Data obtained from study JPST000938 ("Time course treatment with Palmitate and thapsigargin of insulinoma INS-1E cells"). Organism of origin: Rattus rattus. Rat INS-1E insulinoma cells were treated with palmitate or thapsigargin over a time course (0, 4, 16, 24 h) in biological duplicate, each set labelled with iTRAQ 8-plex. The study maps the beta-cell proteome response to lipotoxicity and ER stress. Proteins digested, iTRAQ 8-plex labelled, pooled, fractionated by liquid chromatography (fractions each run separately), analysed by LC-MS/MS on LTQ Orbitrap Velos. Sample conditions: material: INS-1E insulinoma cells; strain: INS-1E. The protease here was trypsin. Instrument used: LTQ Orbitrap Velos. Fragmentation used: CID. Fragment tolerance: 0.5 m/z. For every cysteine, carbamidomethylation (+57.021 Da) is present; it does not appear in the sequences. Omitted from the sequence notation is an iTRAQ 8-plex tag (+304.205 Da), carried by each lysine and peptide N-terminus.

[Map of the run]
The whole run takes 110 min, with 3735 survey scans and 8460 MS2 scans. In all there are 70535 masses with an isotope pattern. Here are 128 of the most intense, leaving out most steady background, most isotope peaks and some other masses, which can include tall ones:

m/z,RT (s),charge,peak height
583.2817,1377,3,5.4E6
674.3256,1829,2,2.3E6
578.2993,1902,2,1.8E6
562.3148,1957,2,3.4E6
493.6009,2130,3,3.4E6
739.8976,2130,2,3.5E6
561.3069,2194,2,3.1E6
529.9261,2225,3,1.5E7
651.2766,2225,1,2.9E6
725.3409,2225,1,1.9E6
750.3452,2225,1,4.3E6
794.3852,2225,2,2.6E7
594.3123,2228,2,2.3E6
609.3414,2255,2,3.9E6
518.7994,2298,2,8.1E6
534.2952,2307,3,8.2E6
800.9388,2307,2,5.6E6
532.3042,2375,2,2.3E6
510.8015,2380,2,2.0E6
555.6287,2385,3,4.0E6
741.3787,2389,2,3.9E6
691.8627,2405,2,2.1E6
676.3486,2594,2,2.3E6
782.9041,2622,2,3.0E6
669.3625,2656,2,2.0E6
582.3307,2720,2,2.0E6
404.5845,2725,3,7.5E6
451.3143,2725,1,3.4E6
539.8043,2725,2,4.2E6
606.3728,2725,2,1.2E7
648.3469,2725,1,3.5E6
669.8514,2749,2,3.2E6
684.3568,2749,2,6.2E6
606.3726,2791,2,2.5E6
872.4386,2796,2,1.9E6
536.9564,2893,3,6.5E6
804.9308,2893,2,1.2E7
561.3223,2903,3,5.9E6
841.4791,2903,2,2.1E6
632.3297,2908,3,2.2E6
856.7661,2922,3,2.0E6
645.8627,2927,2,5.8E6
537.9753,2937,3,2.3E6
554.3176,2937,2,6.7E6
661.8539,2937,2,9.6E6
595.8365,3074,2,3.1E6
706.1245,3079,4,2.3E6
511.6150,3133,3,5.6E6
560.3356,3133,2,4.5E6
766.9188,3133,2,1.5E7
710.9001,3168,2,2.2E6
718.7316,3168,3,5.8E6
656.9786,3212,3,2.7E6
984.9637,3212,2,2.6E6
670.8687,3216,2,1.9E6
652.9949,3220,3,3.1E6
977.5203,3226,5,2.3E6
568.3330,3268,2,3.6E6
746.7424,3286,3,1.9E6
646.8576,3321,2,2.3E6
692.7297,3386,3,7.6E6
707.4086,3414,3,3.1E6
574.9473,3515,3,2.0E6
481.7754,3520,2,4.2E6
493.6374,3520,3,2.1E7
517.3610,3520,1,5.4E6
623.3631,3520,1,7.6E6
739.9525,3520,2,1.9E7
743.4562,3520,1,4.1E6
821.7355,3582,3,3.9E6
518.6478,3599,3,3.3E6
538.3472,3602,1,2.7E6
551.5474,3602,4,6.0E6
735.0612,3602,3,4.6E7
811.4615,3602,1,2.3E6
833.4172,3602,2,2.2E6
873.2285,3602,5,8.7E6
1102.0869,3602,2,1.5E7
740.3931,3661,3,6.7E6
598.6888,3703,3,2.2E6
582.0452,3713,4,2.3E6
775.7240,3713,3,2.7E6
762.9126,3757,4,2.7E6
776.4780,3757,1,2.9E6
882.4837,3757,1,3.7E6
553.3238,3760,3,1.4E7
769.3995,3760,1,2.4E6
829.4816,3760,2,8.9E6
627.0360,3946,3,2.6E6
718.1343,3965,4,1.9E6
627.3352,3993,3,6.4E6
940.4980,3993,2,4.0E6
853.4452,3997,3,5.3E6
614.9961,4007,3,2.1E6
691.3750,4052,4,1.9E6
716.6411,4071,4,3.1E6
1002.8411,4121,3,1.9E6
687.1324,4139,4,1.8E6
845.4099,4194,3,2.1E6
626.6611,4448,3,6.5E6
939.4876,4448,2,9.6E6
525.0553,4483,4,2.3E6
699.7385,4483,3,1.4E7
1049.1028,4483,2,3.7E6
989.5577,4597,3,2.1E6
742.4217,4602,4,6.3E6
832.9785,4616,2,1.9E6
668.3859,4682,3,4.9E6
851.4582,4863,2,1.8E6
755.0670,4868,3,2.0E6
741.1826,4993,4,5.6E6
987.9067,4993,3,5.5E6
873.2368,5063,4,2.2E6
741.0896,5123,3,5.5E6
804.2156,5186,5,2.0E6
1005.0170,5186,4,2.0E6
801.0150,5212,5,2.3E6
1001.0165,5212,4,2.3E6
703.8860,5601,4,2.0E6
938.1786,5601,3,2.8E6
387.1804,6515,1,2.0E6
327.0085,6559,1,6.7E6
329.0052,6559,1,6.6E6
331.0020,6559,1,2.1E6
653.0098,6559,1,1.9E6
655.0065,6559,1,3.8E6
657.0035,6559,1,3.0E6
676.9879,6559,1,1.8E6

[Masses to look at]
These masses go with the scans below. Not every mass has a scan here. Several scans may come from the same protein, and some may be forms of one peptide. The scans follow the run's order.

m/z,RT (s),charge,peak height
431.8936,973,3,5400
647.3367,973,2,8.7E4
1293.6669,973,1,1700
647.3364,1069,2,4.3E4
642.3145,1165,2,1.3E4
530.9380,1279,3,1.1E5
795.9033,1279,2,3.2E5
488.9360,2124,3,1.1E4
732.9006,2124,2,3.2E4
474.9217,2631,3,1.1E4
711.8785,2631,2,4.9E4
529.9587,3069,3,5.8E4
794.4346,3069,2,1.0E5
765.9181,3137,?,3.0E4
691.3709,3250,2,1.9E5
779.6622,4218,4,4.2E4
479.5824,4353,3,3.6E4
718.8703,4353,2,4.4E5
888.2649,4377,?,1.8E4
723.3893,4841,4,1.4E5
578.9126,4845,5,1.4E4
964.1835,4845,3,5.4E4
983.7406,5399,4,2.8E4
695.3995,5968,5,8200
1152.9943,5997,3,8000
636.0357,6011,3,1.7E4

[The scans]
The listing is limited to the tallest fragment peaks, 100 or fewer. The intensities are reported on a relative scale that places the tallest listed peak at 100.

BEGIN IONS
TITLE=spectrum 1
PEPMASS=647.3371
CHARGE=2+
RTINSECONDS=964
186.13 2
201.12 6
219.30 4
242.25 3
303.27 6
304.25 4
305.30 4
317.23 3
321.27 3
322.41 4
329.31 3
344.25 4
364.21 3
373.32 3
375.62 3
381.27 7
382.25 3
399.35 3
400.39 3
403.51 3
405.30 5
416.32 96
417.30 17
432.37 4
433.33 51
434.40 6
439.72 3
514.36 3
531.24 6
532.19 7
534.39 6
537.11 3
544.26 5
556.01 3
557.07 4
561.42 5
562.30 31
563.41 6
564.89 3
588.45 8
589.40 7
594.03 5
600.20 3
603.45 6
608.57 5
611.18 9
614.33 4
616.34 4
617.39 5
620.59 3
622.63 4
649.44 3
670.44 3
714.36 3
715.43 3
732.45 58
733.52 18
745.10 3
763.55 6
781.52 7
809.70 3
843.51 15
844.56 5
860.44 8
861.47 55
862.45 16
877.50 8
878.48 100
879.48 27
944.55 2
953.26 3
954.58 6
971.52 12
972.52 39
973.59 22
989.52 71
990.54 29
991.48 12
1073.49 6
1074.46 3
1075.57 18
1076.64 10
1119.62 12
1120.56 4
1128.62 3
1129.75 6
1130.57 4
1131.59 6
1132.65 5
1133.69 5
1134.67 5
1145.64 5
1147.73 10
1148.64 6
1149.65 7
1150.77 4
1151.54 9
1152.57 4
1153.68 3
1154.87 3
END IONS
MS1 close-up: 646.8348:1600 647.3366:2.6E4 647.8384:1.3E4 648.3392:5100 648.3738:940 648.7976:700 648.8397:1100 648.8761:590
Peptide call: QESGGDLQR, very high
From: Integrin alpha 3 variant B (Itga3, I4DUB5, Rattus norvegicus)
What each peak is:
y2+	303.27
a1+	405.30
y3+	416.32
y3+ isotope	417.30
b1+	433.33
b1+ isotope	434.40
y4-NH3+	514.36
a2+	534.39
b2+	562.30
b2+ isotope	563.41
y5+	588.45
b3+	649.44
y7+	732.45
y7+ isotope	733.52
b5+	763.55
y8-H2O+	843.51
y8-H2O+ isotope	844.56
b6-H2O+	860.44
y8+	861.47
y8+ isotope	862.45
b6+	878.48
b6+ isotope	879.48
b8+	1119.62
b8+ isotope	1120.56

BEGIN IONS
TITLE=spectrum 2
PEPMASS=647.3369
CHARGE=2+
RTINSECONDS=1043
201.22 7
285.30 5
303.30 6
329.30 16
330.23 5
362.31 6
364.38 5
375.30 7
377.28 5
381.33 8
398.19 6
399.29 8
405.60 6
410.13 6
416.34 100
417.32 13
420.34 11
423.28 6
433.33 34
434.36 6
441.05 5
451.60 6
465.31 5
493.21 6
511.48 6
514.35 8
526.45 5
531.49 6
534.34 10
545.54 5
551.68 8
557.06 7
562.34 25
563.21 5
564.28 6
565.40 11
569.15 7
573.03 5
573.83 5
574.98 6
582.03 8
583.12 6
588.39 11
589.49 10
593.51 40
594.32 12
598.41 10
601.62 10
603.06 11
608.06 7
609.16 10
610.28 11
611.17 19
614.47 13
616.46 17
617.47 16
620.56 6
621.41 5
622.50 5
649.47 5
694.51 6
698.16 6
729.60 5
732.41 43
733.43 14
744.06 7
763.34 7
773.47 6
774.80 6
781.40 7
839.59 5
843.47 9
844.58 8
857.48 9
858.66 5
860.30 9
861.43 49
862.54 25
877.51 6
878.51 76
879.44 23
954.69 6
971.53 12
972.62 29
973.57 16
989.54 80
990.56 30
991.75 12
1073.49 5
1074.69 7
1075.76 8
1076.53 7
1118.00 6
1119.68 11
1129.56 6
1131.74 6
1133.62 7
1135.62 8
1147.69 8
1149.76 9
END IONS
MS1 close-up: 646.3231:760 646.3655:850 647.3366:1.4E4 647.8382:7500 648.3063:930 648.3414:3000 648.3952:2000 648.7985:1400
Same precursor as scan 1. Recurring here: scan 1's b3+, b6+, b8+, y2+, y3+, y5+, y7+ and y8+.
Peptide call: QESGGDLQR, very high
From: Integrin alpha 3 variant B (Itga3, I4DUB5, Rattus norvegicus)
What each peak is:
y2-H2O+	285.30
y2+	303.30
y3-NH3+	399.29
y3+	416.34
y3+ isotope	417.32
b1+	433.33
b1+ isotope	434.36
y4-NH3+	514.35
a2+	534.34
b2+	562.34
b2+ isotope	563.21
y5+	588.39
b3+	649.47
y7+	732.41
y7+ isotope	733.43
y8-H2O+	843.47
y8+	861.43
y8+ isotope	862.54
b6+	878.51
b6+ isotope	879.44
b8+	1119.68

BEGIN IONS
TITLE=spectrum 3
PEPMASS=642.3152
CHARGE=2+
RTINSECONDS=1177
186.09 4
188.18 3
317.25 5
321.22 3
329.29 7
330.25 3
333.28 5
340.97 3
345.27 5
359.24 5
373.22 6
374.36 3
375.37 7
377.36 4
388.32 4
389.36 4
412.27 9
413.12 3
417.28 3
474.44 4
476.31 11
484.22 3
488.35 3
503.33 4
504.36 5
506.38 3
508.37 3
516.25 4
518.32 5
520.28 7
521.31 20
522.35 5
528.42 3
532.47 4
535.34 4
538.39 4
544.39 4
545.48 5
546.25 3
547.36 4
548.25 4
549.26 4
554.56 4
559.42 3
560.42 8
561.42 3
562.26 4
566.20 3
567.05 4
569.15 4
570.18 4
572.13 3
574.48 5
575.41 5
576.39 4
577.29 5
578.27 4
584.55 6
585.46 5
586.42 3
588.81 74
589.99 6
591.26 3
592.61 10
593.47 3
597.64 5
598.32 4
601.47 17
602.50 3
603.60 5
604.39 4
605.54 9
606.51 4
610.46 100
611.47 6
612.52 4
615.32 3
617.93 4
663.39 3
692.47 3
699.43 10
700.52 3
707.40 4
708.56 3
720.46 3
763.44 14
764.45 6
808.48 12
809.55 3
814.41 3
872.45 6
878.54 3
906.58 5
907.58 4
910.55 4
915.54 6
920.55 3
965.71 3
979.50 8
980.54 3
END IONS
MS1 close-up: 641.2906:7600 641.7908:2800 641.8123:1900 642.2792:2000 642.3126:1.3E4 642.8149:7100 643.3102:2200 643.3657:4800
Peptide call: no confident match

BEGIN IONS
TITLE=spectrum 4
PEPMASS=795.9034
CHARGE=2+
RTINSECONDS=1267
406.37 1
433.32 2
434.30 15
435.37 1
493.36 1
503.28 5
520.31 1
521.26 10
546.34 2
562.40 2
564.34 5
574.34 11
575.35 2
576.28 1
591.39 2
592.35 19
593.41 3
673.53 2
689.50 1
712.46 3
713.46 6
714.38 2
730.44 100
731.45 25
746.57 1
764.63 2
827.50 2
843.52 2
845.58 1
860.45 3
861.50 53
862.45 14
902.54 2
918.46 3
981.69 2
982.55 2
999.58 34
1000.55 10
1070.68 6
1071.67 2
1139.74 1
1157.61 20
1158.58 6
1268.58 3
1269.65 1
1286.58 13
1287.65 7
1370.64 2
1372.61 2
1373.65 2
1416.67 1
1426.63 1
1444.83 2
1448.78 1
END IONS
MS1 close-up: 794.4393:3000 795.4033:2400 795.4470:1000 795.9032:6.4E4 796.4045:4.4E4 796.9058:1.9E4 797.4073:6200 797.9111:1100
Peptide call: ESAPGDGPSTVNR, very high
From: Ubiquitin-associated protein 2 (Ubap2, A0A0G2JYI7, Rattus norvegicus)
What each peak is:
b1+	434.30
b1+ isotope	435.37
b2-H2O+	503.28
b2+	521.26
a3+	564.34
b3-H2O+	574.34
b3-H2O+ isotope	575.35
b3+	592.35
b3+ isotope	593.41
y6+	673.53
y7-H2O+	712.46
y7-NH3+	713.46
y7-NH3+ isotope	714.38
y7+	730.44
y7+ isotope	731.45
b6-H2O+	843.52
b6+	861.50
b6+ isotope	862.45
b7+	918.46
y10+	999.58
y10+ isotope	1000.55
y11+	1070.68
y11+ isotope	1071.67
y12+	1157.61
y12+ isotope	1158.58

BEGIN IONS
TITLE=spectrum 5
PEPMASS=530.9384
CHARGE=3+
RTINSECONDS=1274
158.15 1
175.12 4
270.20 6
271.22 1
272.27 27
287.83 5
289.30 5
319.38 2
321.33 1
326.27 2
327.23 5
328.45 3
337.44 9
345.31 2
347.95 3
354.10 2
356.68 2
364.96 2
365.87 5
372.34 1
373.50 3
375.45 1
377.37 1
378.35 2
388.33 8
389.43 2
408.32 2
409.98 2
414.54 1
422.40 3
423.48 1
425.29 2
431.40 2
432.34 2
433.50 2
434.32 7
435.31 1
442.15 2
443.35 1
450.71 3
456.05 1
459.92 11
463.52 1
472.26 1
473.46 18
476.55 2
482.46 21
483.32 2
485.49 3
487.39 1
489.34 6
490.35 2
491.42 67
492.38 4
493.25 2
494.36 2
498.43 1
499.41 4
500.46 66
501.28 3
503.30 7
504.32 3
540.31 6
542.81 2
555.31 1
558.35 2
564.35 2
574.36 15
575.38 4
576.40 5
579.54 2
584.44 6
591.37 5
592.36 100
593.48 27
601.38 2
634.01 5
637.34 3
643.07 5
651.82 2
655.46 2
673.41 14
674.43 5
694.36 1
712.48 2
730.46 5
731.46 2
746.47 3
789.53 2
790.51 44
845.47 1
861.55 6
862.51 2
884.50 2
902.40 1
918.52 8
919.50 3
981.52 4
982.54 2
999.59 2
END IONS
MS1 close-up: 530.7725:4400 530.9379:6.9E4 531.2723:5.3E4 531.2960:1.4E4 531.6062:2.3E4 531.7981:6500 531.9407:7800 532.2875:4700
Same neutral mass as scan 4, at another charge and at about the same time. Recurring here: scan 4's b1+, b3+, b6+, b7+, y6+, y7+ and y10+.
Peptide call: ESAPGDGPSTVNR, very high
From: Ubiquitin-associated protein 2 (Ubap2, A0A0G2JYI7, Rattus norvegicus)
What each peak is:
y1+	175.12
y2-NH3+	272.27
y2+	289.30
y6++	337.44
y7++	365.87
y3+	388.33
y3+ isotope	389.43
b1+	434.32
b1+ isotope	435.31
b7++	459.92
y4+	489.34
y4+ isotope	490.35
y10-H2O++	491.42
y10++	500.46
b2-H2O+	503.30
b2-H2O+ isotope	504.32
a3+	564.35
b3-H2O+	574.36
b3-H2O+ isotope	575.38
y5+	576.40
b3+	592.36
b3+ isotope	593.48
y6-H2O+	655.46
y6+	673.41
y6+ isotope	674.43
y7+	730.46
y7+ isotope	731.46
b5+	746.47
b6+	861.55
b6+ isotope	862.51
y9-H2O+	884.50
b7+	918.52
b7+ isotope	919.50
y10+	999.59

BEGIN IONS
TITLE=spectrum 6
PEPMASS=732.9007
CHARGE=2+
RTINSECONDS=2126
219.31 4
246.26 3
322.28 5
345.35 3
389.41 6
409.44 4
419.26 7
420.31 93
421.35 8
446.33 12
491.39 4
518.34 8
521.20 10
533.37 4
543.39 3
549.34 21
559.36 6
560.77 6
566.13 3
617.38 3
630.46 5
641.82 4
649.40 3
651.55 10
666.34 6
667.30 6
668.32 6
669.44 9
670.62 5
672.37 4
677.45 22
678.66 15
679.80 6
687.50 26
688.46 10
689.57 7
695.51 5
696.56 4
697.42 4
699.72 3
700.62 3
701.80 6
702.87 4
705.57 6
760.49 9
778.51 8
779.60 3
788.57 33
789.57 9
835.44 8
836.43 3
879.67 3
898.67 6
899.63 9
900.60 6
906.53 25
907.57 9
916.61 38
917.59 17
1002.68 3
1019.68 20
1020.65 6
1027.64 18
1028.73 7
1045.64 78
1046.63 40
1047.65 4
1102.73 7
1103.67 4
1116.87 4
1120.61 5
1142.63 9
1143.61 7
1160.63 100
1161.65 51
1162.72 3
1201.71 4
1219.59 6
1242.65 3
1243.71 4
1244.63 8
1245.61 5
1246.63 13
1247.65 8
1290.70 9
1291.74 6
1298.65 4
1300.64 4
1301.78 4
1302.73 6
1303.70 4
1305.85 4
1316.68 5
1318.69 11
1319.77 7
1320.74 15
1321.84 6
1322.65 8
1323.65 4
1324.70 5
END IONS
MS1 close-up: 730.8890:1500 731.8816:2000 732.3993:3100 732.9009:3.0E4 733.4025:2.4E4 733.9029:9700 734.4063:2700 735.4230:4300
Peptide call: DEQTGAITVAR, very high
From: MAGUK p55 subfamily member 7 (Mpp7, Q5U2Y3, Rattus norvegicus)
What each peak is:
y2+	246.26
y3+	345.35
b1+	420.31
b1+ isotope	421.35
y4+	446.33
b2+	549.34
y5+	559.36
y6+	630.46
a3+	649.40
y7-H2O+	669.44
y7-H2O+ isotope	670.62
b3+	677.45
y7+	687.50
y7+ isotope	688.46
b4-H2O+	760.49
b4+	778.51
b4+ isotope	779.60
y8+	788.57
y8+ isotope	789.57
b5+	835.44
b5+ isotope	836.43
y9-H2O+	898.67
y9-NH3+	899.63
y9-NH3+ isotope	900.60
b6+	906.53
b6+ isotope	907.57
y9+	916.61
y9+ isotope	917.59
b7+	1019.68
b7+ isotope	1020.65
y10-H2O+	1027.64
y10-H2O+ isotope	1028.73
y10+	1045.64
y10+ isotope	1046.63
b8-H2O+	1102.73
b8+	1120.61
b9-H2O+	1201.71
b10+	1290.70
b10+ isotope	1291.74

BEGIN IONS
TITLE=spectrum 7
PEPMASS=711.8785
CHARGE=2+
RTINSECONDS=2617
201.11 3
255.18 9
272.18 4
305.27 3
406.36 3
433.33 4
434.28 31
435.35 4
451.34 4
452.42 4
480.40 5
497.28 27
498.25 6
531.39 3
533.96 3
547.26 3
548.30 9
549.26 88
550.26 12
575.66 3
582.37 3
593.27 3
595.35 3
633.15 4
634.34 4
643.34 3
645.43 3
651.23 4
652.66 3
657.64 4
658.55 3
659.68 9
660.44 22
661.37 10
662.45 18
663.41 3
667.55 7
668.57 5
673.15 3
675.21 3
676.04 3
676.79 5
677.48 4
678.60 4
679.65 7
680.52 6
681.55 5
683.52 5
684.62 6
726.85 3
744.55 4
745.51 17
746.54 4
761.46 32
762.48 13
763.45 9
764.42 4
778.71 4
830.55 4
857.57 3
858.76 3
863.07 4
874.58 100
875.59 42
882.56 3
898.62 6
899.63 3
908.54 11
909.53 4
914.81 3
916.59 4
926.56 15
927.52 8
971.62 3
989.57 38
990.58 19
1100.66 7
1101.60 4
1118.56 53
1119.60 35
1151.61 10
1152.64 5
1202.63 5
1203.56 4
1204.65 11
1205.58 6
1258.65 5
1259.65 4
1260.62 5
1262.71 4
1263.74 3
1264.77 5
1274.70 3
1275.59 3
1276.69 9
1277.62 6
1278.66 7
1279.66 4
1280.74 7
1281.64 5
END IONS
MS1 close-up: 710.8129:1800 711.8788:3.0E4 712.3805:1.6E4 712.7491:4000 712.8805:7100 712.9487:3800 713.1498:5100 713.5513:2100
Peptide call: EDITYPQPR, very high
From: Alpha-ketoglutarate-dependent dioxygenase alkB homolog 3 (Alkbh3, Q5XIC8, Rattus norvegicus)
What each peak is:
y2-NH3+	255.18
y2+	272.18
a1+	406.36
b1+	434.28
b1+ isotope	435.35
y4+	497.28
y4+ isotope	498.25
b2-H2O+	531.39
b2+	549.26
b2+ isotope	550.26
a3+	634.34
y5-NH3+	643.34
y5+	660.44
y5+ isotope	661.37
b3+	662.45
b3+ isotope	663.41
b4-H2O+	745.51
b4-H2O+ isotope	746.54
y6+	761.46
y6+ isotope	762.48
y7+	874.58
y7+ isotope	875.59
b5-H2O+	908.54
b5-H2O+ isotope	909.53
b5+	926.56
b5+ isotope	927.52
y8-H2O+	971.62
y8+	989.57
y8+ isotope	990.58
b7+	1151.61
b7+ isotope	1152.64

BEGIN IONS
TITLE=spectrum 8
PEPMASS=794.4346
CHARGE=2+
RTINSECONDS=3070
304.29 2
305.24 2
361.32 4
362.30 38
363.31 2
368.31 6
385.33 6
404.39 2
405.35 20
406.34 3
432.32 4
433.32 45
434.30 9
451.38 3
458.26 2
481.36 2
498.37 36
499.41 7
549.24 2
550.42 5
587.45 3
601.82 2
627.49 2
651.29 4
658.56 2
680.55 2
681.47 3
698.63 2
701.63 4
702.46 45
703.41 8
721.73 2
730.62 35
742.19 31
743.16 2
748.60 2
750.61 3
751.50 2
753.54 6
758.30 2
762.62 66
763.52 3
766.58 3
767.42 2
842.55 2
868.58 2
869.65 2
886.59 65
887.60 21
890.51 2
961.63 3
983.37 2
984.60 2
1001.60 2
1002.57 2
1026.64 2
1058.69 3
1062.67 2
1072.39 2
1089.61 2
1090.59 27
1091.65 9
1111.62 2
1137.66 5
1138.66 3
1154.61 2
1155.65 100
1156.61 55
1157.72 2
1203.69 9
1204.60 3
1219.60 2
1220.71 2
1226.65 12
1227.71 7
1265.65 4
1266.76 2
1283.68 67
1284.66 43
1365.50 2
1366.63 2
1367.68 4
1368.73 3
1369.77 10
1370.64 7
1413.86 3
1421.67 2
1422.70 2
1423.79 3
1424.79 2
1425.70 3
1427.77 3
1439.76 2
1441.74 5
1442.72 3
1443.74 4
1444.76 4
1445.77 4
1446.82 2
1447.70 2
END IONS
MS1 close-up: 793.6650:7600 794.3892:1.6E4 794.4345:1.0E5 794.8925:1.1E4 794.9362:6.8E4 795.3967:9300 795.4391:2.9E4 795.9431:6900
Peptide call: GAPGDTSAELPLR, very high
From: Alpha-ketoglutarate-dependent dioxygenase alkB homolog 3 (Alkbh3, Q5XIC8, Rattus norvegicus)
What each peak is:
b1+	362.30
b1+ isotope	363.31
y3-NH3+	368.31
y3+	385.33
a2+	405.35
b2+	433.32
b2+ isotope	434.30
y4-NH3+	481.36
y4+	498.37
y4+ isotope	499.41
b4+	587.45
y6-NH3+	681.47
b5+	702.46
b5+ isotope	703.41
y8-H2O+	868.58
y8-H2O+ isotope	869.65
y8+	886.59
y8+ isotope	887.60
b7+	890.51
b8+	961.63
y9+	1001.60
y10+	1058.69
b9+	1090.59
b9+ isotope	1091.65
y11-H2O+	1137.66
y11+	1155.65
y11+ isotope	1156.61
b10+	1203.69
b10+ isotope	1204.60
y12+	1226.65
y12+ isotope	1227.71
b12+	1413.86

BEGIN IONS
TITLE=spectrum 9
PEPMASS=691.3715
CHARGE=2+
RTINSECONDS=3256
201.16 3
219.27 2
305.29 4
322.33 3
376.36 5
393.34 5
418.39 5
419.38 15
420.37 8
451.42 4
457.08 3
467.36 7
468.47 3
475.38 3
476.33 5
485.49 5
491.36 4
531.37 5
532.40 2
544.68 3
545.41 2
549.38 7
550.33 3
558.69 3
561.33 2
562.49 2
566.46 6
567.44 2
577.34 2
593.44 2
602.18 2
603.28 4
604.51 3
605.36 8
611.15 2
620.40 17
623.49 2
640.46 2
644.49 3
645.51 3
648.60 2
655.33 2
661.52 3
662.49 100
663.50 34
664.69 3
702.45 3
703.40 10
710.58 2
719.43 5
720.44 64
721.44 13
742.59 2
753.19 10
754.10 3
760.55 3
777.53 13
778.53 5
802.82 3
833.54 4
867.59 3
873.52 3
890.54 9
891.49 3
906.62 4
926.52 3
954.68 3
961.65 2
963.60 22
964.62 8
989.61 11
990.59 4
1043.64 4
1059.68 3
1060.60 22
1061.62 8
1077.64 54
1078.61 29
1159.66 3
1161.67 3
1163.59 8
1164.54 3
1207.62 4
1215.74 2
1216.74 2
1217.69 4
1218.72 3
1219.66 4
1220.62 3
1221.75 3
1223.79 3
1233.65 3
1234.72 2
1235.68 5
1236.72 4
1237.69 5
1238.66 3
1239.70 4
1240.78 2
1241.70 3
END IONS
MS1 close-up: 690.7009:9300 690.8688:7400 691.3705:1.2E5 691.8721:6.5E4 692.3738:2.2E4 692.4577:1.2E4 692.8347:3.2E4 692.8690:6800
Peptide call: NGEDLGVAFR, very high
From: Heterogeneous nuclear ribonucleoprotein U-like protein 2 (Hnrnpul2, A6HZV0, Rattus norvegicus)
What each peak is:
y2+	322.33
y3+	393.34
b1+	419.38
y4-NH3+	475.38
b2+	476.33
y5+	549.38
y5+ isotope	550.33
a3+	577.34
b3+	605.36
y6-H2O+	644.49
y6+	662.49
y6+ isotope	663.50
b4-H2O+	702.45
b4-NH3+	703.40
b4+	720.44
b4+ isotope	721.44
y7+	777.53
y7+ isotope	778.53
b5+	833.54
b6-NH3+	873.52
b6+	890.54
b6+ isotope	891.49
y8+	906.62
a7+	961.65
y9+	963.60
y9+ isotope	964.62
b7+	989.61
b7+ isotope	990.59
b8-NH3+	1043.64
b8+	1060.60
b8+ isotope	1061.62
b9+	1207.62

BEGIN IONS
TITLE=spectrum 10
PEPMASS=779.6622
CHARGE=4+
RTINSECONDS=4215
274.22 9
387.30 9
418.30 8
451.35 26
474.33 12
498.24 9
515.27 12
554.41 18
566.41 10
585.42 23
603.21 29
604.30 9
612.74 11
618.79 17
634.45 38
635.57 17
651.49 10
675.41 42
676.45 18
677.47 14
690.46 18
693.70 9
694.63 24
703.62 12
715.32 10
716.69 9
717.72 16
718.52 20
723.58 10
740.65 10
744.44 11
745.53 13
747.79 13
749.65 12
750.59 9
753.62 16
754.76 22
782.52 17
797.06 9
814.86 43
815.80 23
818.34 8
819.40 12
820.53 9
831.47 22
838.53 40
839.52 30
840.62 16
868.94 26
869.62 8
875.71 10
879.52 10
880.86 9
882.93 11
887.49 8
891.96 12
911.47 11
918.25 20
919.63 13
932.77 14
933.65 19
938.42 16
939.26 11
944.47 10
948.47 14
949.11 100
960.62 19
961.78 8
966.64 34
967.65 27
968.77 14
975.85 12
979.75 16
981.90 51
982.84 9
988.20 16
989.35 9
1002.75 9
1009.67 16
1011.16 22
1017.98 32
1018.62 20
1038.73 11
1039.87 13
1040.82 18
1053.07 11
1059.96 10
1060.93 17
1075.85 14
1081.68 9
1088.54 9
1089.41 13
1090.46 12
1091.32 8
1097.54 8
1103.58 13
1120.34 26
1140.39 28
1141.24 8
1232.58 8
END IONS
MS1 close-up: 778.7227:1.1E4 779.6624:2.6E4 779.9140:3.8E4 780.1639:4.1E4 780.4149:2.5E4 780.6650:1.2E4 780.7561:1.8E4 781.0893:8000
Peptide call: LTDFPPIKDQADEAQYCQLVR, very high
From: Branched-chain alpha-ketoacid dehydrogenase kinase (Bckdk, Q00972, Rattus norvegicus)
What each peak is:
y2+	274.22
y3+	387.30
b1+	418.30
y4+	515.27
b3+	634.45
b3+ isotope	635.57
y5+	675.41
y5+ isotope	676.45
y6+	838.53
b10++	882.93
b11++	918.25
y7+	966.64
b14++	1075.85

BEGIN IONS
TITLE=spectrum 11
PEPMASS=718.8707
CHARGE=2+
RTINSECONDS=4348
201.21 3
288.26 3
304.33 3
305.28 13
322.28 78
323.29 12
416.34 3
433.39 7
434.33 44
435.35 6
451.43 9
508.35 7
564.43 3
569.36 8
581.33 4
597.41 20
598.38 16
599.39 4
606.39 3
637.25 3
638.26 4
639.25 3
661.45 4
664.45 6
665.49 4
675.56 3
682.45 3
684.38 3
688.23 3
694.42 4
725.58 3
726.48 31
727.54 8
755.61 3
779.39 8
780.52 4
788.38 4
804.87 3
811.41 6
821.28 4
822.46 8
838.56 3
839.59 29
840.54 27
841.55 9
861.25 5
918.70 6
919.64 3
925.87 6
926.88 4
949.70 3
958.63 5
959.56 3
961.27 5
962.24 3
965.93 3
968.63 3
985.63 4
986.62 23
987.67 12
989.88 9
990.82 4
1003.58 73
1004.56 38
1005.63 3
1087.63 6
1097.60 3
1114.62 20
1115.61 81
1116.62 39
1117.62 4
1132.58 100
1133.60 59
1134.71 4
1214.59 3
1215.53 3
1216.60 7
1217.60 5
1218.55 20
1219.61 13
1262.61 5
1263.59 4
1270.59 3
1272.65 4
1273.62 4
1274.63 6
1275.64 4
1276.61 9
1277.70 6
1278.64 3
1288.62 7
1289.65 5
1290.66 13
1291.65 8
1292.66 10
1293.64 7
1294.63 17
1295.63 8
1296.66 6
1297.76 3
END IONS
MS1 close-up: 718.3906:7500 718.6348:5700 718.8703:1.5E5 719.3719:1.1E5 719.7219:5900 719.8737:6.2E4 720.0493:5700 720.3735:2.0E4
Peptide call: EYELFEFR, very high
From: Vacuolar protein sorting-associated protein 45 (Vps45, O08700, Rattus norvegicus)
What each peak is:
y2-H2O+	304.33
y2-NH3+	305.28
y2+	322.28
y3-H2O+	433.39
b1+	434.33
b1+ isotope	435.35
y3+	451.43
a2+	569.36
y4-NH3+	581.33
b2+	597.41
y4+	598.38
y4+ isotope	599.39
y5-NH3+	694.42
b3+	726.48
b3+ isotope	727.54
b4+	839.59
y6+	840.54
y6+ isotope	841.55
a5+	958.63
b5-H2O+	968.63
y7-H2O+	985.63
b5+	986.62
b5+ isotope	987.67
y7+	1003.58
y7+ isotope	1004.56
a6+	1087.63
b6-H2O+	1097.60
b6+	1115.61
b6+ isotope	1116.62

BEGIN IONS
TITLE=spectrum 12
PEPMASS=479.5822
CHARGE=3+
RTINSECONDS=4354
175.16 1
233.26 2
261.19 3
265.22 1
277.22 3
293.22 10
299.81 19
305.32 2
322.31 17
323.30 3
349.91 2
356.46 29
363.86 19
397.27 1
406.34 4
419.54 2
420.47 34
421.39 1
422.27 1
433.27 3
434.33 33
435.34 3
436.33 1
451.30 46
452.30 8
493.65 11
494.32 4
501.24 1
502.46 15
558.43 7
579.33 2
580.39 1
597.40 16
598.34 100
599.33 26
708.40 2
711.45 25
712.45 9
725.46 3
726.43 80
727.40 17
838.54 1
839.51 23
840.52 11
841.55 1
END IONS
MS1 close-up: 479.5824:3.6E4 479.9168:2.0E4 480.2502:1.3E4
The same neutral mass as scan 11, at another charge and at about the same time. Shared peaks include scan 11's b1+, b2+, b3+, b4+, y2+, y3+ and y4+.
Peptide call: EYELFEFR, very high
From: Vacuolar protein sorting-associated protein 45 (Vps45, O08700, Rattus norvegicus)
What each peak is:
y4++	299.81
y2+	322.31
y5++	356.46
b3++	363.86
a1+	406.34
b4++	420.47
y3-H2O+	433.27
b1+	434.33
b1+ isotope	435.34
y3+	451.30
y3+ isotope	452.30
y7++	502.46
b6++	558.43
b2+	597.40
y4+	598.34
y4+ isotope	599.33
b3-H2O+	708.40
y5+	711.45
y5+ isotope	712.45
b3+	726.43
b3+ isotope	727.40
b4+	839.51

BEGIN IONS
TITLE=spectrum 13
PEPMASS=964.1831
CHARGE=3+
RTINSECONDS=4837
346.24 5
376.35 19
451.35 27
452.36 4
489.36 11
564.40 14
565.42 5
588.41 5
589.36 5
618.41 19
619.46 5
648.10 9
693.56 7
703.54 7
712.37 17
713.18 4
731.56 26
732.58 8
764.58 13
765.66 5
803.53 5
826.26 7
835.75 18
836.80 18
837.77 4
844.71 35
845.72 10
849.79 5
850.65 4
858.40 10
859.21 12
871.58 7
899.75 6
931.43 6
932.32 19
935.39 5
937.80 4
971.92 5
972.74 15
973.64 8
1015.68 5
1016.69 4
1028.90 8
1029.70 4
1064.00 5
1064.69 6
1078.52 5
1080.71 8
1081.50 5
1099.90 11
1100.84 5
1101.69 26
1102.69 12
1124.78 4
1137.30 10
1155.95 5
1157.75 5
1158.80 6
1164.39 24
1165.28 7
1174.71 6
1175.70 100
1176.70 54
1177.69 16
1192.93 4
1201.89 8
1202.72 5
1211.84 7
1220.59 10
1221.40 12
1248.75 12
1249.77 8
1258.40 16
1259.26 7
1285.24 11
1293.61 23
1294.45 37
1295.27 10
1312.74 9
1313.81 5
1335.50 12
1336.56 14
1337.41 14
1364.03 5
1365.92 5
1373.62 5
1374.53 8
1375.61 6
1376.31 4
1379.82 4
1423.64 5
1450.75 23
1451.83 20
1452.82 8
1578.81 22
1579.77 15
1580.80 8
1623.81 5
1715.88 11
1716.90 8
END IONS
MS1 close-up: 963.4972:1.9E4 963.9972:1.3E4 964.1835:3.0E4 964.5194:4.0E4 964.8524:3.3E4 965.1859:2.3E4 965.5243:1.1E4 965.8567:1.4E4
Peptide call: AIELLQEFSDQHPENAAEIK, very high
From: Signal recognition particle subunit SRP72 (rCG_57035, A6JCW4, Rattus norvegicus)
What each peak is:
b1+	376.35
y1+	451.35
y1+ isotope	452.36
b2+	489.36
y2+	564.40
y2+ isotope	565.42
y8++	588.41
b3+	618.41
b3+ isotope	619.46
y3+	693.56
b4+	731.56
b4+ isotope	732.58
y4+	764.58
y4+ isotope	765.66
y5+	835.75
b5+	844.71
b5+ isotope	845.72
b12++	858.40
b6+	972.74
b6+ isotope	973.64
b15++	1028.90
b16++	1064.00
y7+	1078.52
y16++	1080.71
b17++	1099.90
b7+	1101.69
b7+ isotope	1102.69
y17++	1137.30
y8-H2O+	1157.75
b18++	1164.39
y8+	1175.70
y8+ isotope	1176.70
y18++	1201.89
b19++	1220.59
b8+	1248.75
b8+ isotope	1249.77
y19++	1258.40
y9+	1312.74
y9+ isotope	1313.81
b10+	1450.75
b10+ isotope	1451.83
b11+	1578.81
b11+ isotope	1579.77
b12+	1715.88
b12+ isotope	1716.90

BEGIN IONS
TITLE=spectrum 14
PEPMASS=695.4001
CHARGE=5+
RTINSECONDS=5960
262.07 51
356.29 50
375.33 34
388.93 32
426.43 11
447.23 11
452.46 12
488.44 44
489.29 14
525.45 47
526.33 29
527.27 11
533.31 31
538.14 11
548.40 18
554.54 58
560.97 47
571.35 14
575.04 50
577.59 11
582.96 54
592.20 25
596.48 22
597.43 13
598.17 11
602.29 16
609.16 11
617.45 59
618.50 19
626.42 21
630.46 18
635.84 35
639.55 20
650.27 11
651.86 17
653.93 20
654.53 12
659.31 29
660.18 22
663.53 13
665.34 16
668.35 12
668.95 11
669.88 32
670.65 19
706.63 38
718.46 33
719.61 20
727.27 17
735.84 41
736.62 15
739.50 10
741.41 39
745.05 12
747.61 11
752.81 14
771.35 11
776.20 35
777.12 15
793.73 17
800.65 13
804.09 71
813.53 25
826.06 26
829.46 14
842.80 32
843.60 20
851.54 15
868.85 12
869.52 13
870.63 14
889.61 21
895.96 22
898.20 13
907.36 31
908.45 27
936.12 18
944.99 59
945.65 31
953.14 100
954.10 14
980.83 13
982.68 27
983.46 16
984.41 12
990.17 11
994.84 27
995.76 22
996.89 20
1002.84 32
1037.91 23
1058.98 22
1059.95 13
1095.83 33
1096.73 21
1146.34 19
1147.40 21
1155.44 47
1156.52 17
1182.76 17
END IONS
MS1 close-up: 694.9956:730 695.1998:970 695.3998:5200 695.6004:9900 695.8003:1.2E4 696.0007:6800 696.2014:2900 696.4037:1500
Peptide call: LAQKVP[+15.9949]TANLEDVLPLAEDLTEILSR, low; LAQKVPTANLEDVLP[+15.9949]LAEDLTEILSR, very low
The doubt is over which residue is modified.
From: Vitamin D-binding protein (Gc, P04276, Rattus norvegicus), if the peptide is right
What each peak is for the leading candidate:
y2+	262.07
y3+	375.33
y4+	488.44
y4+ isotope	489.29
b4++	525.45
b5++	575.04
y5+ or b3+	617.45
y6+	718.46
y6+ isotope	719.61
y13++	735.84
y7-H2O+	813.53
y15++	842.80
y16++	907.36
b12++ or y23+++	953.14
b13++	1002.84

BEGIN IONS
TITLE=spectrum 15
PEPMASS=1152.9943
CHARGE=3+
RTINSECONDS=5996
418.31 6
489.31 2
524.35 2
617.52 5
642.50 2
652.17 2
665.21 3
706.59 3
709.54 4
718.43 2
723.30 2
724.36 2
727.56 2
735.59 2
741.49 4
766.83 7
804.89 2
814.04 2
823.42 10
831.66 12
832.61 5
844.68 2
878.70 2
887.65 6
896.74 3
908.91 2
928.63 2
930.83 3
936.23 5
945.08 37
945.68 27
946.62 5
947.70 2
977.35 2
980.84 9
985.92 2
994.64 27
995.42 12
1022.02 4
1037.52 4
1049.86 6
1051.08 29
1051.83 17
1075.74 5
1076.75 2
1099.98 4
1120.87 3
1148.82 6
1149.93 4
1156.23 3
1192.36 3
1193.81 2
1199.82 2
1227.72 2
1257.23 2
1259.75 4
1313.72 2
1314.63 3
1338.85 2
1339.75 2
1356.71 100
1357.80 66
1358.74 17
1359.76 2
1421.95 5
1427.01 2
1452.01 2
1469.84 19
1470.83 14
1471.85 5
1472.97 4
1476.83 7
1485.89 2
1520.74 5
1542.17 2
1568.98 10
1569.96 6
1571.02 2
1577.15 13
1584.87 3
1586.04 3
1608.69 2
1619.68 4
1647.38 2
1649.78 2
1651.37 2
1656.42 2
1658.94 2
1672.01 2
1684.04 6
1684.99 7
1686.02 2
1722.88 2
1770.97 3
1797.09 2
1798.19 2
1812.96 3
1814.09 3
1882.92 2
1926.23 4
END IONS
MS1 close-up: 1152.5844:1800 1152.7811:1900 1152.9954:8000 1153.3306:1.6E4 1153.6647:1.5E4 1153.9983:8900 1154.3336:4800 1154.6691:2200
Peptide call: LAQKVPTANLEDVLPLAEDLTEILSR, very high
From: Vitamin D-binding protein (Gc, P04276, Rattus norvegicus)
What each peak is:
b1+	418.31
b8++	709.54
y6+	718.43
b10++	823.42
y7+	831.66
y7+ isotope	832.61
b11++	887.65
b12++	945.08
b13++	994.64
b4+	1049.86
b14++	1051.08
y9+	1075.74
y9+ isotope	1076.75
b15++	1099.98
b5+	1148.82
b5+ isotope	1149.93
b16++	1156.23
y11+	1259.75
b19++	1313.72
y12-H2O+	1338.85
y12-H2O+ isotope	1339.75
y12+	1356.71
y12+ isotope	1357.80
y13+	1469.84
y13+ isotope	1470.83
b23++	1542.17
y14+	1568.98
y14+ isotope	1569.96
y15+	1684.04
y15+ isotope	1684.99
y16+	1812.96
y16+ isotope	1814.09
y17+	1926.23

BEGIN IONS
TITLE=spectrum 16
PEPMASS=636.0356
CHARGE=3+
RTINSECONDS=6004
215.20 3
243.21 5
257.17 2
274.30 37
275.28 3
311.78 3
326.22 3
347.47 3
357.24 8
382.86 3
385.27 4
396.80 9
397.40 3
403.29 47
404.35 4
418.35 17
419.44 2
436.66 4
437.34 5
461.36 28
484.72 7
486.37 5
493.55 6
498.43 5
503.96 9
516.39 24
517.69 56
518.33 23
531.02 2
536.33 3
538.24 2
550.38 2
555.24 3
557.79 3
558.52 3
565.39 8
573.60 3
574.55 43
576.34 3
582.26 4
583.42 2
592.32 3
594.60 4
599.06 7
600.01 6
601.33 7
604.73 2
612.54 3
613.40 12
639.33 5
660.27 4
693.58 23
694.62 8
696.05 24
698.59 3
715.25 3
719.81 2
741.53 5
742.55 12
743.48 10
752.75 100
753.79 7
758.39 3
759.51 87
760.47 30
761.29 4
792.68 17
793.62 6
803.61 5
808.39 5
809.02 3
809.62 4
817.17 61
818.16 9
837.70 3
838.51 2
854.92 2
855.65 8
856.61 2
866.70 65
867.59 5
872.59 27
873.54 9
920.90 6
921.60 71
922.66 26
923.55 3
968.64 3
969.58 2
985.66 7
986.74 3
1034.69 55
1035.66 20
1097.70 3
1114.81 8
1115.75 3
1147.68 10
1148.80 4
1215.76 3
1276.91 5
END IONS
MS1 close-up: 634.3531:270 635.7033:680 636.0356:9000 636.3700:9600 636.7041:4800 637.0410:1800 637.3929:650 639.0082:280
Peptide call: IFGAVEILENLEVR, very high
From: Nuclear pore membrane glycoprotein 210 (Nup210, P11654, Rattus norvegicus)
What each peak is:
y2+	274.30
y3-H2O+	385.27
b5++	396.80
y3+	403.29
y3+ isotope	404.35
b1+	418.35
b1+ isotope	419.44
b6++	461.36
y8++	493.55
y4+	516.39
b7++	517.69
b2+	565.39
b8++	574.55
y5-NH3+	613.40
b4+	693.58
b4+ isotope	694.62
b10++	696.05
b11++	752.75
y6+	759.51
y6+ isotope	760.47
b5+	792.68
b5+ isotope	793.62
b12++	817.17
b13++	866.70
y7+	872.59
y7+ isotope	873.54
b6+	921.60
b6+ isotope	922.66
y8+	985.66
y8+ isotope	986.74
b7+	1034.69
b7+ isotope	1035.66
y9+	1114.81
y9+ isotope	1115.75
b8+	1147.68
b8+ isotope	1148.80
b9+	1276.91

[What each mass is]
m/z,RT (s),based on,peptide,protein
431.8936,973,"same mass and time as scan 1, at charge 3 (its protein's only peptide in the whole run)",QESGGDLQR,Itga3 (rests on one peptide)
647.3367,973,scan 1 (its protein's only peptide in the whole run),QESGGDLQR,Itga3 (rests on one peptide)
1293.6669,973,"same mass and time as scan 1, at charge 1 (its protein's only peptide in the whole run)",QESGGDLQR,Itga3 (rests on one peptide)
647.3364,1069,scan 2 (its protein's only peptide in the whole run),QESGGDLQR,Itga3 (rests on one peptide)
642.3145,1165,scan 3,unknown,-
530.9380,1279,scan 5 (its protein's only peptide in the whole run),ESAPGDGPSTVNR,Ubap2 (rests on one peptide)
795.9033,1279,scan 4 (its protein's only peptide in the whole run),ESAPGDGPSTVNR,Ubap2 (rests on one peptide)
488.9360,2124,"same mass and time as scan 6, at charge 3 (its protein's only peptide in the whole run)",DEQTGAITVAR,Mpp7 (rests on one peptide)
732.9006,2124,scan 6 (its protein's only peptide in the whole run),DEQTGAITVAR,Mpp7 (rests on one peptide)
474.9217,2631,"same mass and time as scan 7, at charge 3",EDITYPQPR,Alkbh3
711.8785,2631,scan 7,EDITYPQPR,Alkbh3
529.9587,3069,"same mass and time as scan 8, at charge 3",GAPGDTSAELPLR,Alkbh3
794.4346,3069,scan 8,GAPGDTSAELPLR,Alkbh3
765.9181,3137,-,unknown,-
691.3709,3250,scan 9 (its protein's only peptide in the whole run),NGEDLGVAFR,Hnrnpul2 (rests on one peptide)
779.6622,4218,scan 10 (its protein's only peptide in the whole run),LTDFPPIKDQADEAQYCQLVR,Bckdk (rests on one peptide)
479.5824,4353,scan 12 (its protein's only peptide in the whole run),EYELFEFR,Vps45 (rests on one peptide)
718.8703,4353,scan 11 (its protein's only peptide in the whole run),EYELFEFR,Vps45 (rests on one peptide)
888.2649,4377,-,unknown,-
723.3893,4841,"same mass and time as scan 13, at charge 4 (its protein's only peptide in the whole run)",AIELLQEFSDQHPENAAEIK,Signal recognition particle subunit SRP72 (A6JCW4) (rests on one peptide)
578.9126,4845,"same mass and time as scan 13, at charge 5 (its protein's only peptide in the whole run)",AIELLQEFSDQHPENAAEIK,Signal recognition particle subunit SRP72 (A6JCW4) (rests on one peptide)
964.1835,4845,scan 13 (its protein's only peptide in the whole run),AIELLQEFSDQHPENAAEIK,Signal recognition particle subunit SRP72 (A6JCW4) (rests on one peptide)
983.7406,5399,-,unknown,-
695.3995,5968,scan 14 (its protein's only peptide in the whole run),LAQKVP[+15.9949]TANLEDVLPLAEDLTEILSR (uncertain),"Gc, if the peptide is right (rests on one peptide)"
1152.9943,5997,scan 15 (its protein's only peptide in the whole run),LAQKVPTANLEDVLPLAEDLTEILSR,Gc (rests on one peptide)
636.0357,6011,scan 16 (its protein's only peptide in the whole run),IFGAVEILENLEVR,Nup210 (rests on one peptide)

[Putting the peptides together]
- Scans 7 and 8: 2 peptides of Alpha-ketoglutarate-dependent dioxygenase alkB homolog 3 (Alkbh3, Q5XIC8, Rattus norvegicus). These scans cover residues 123-131 and 283-295 of its 295 residues.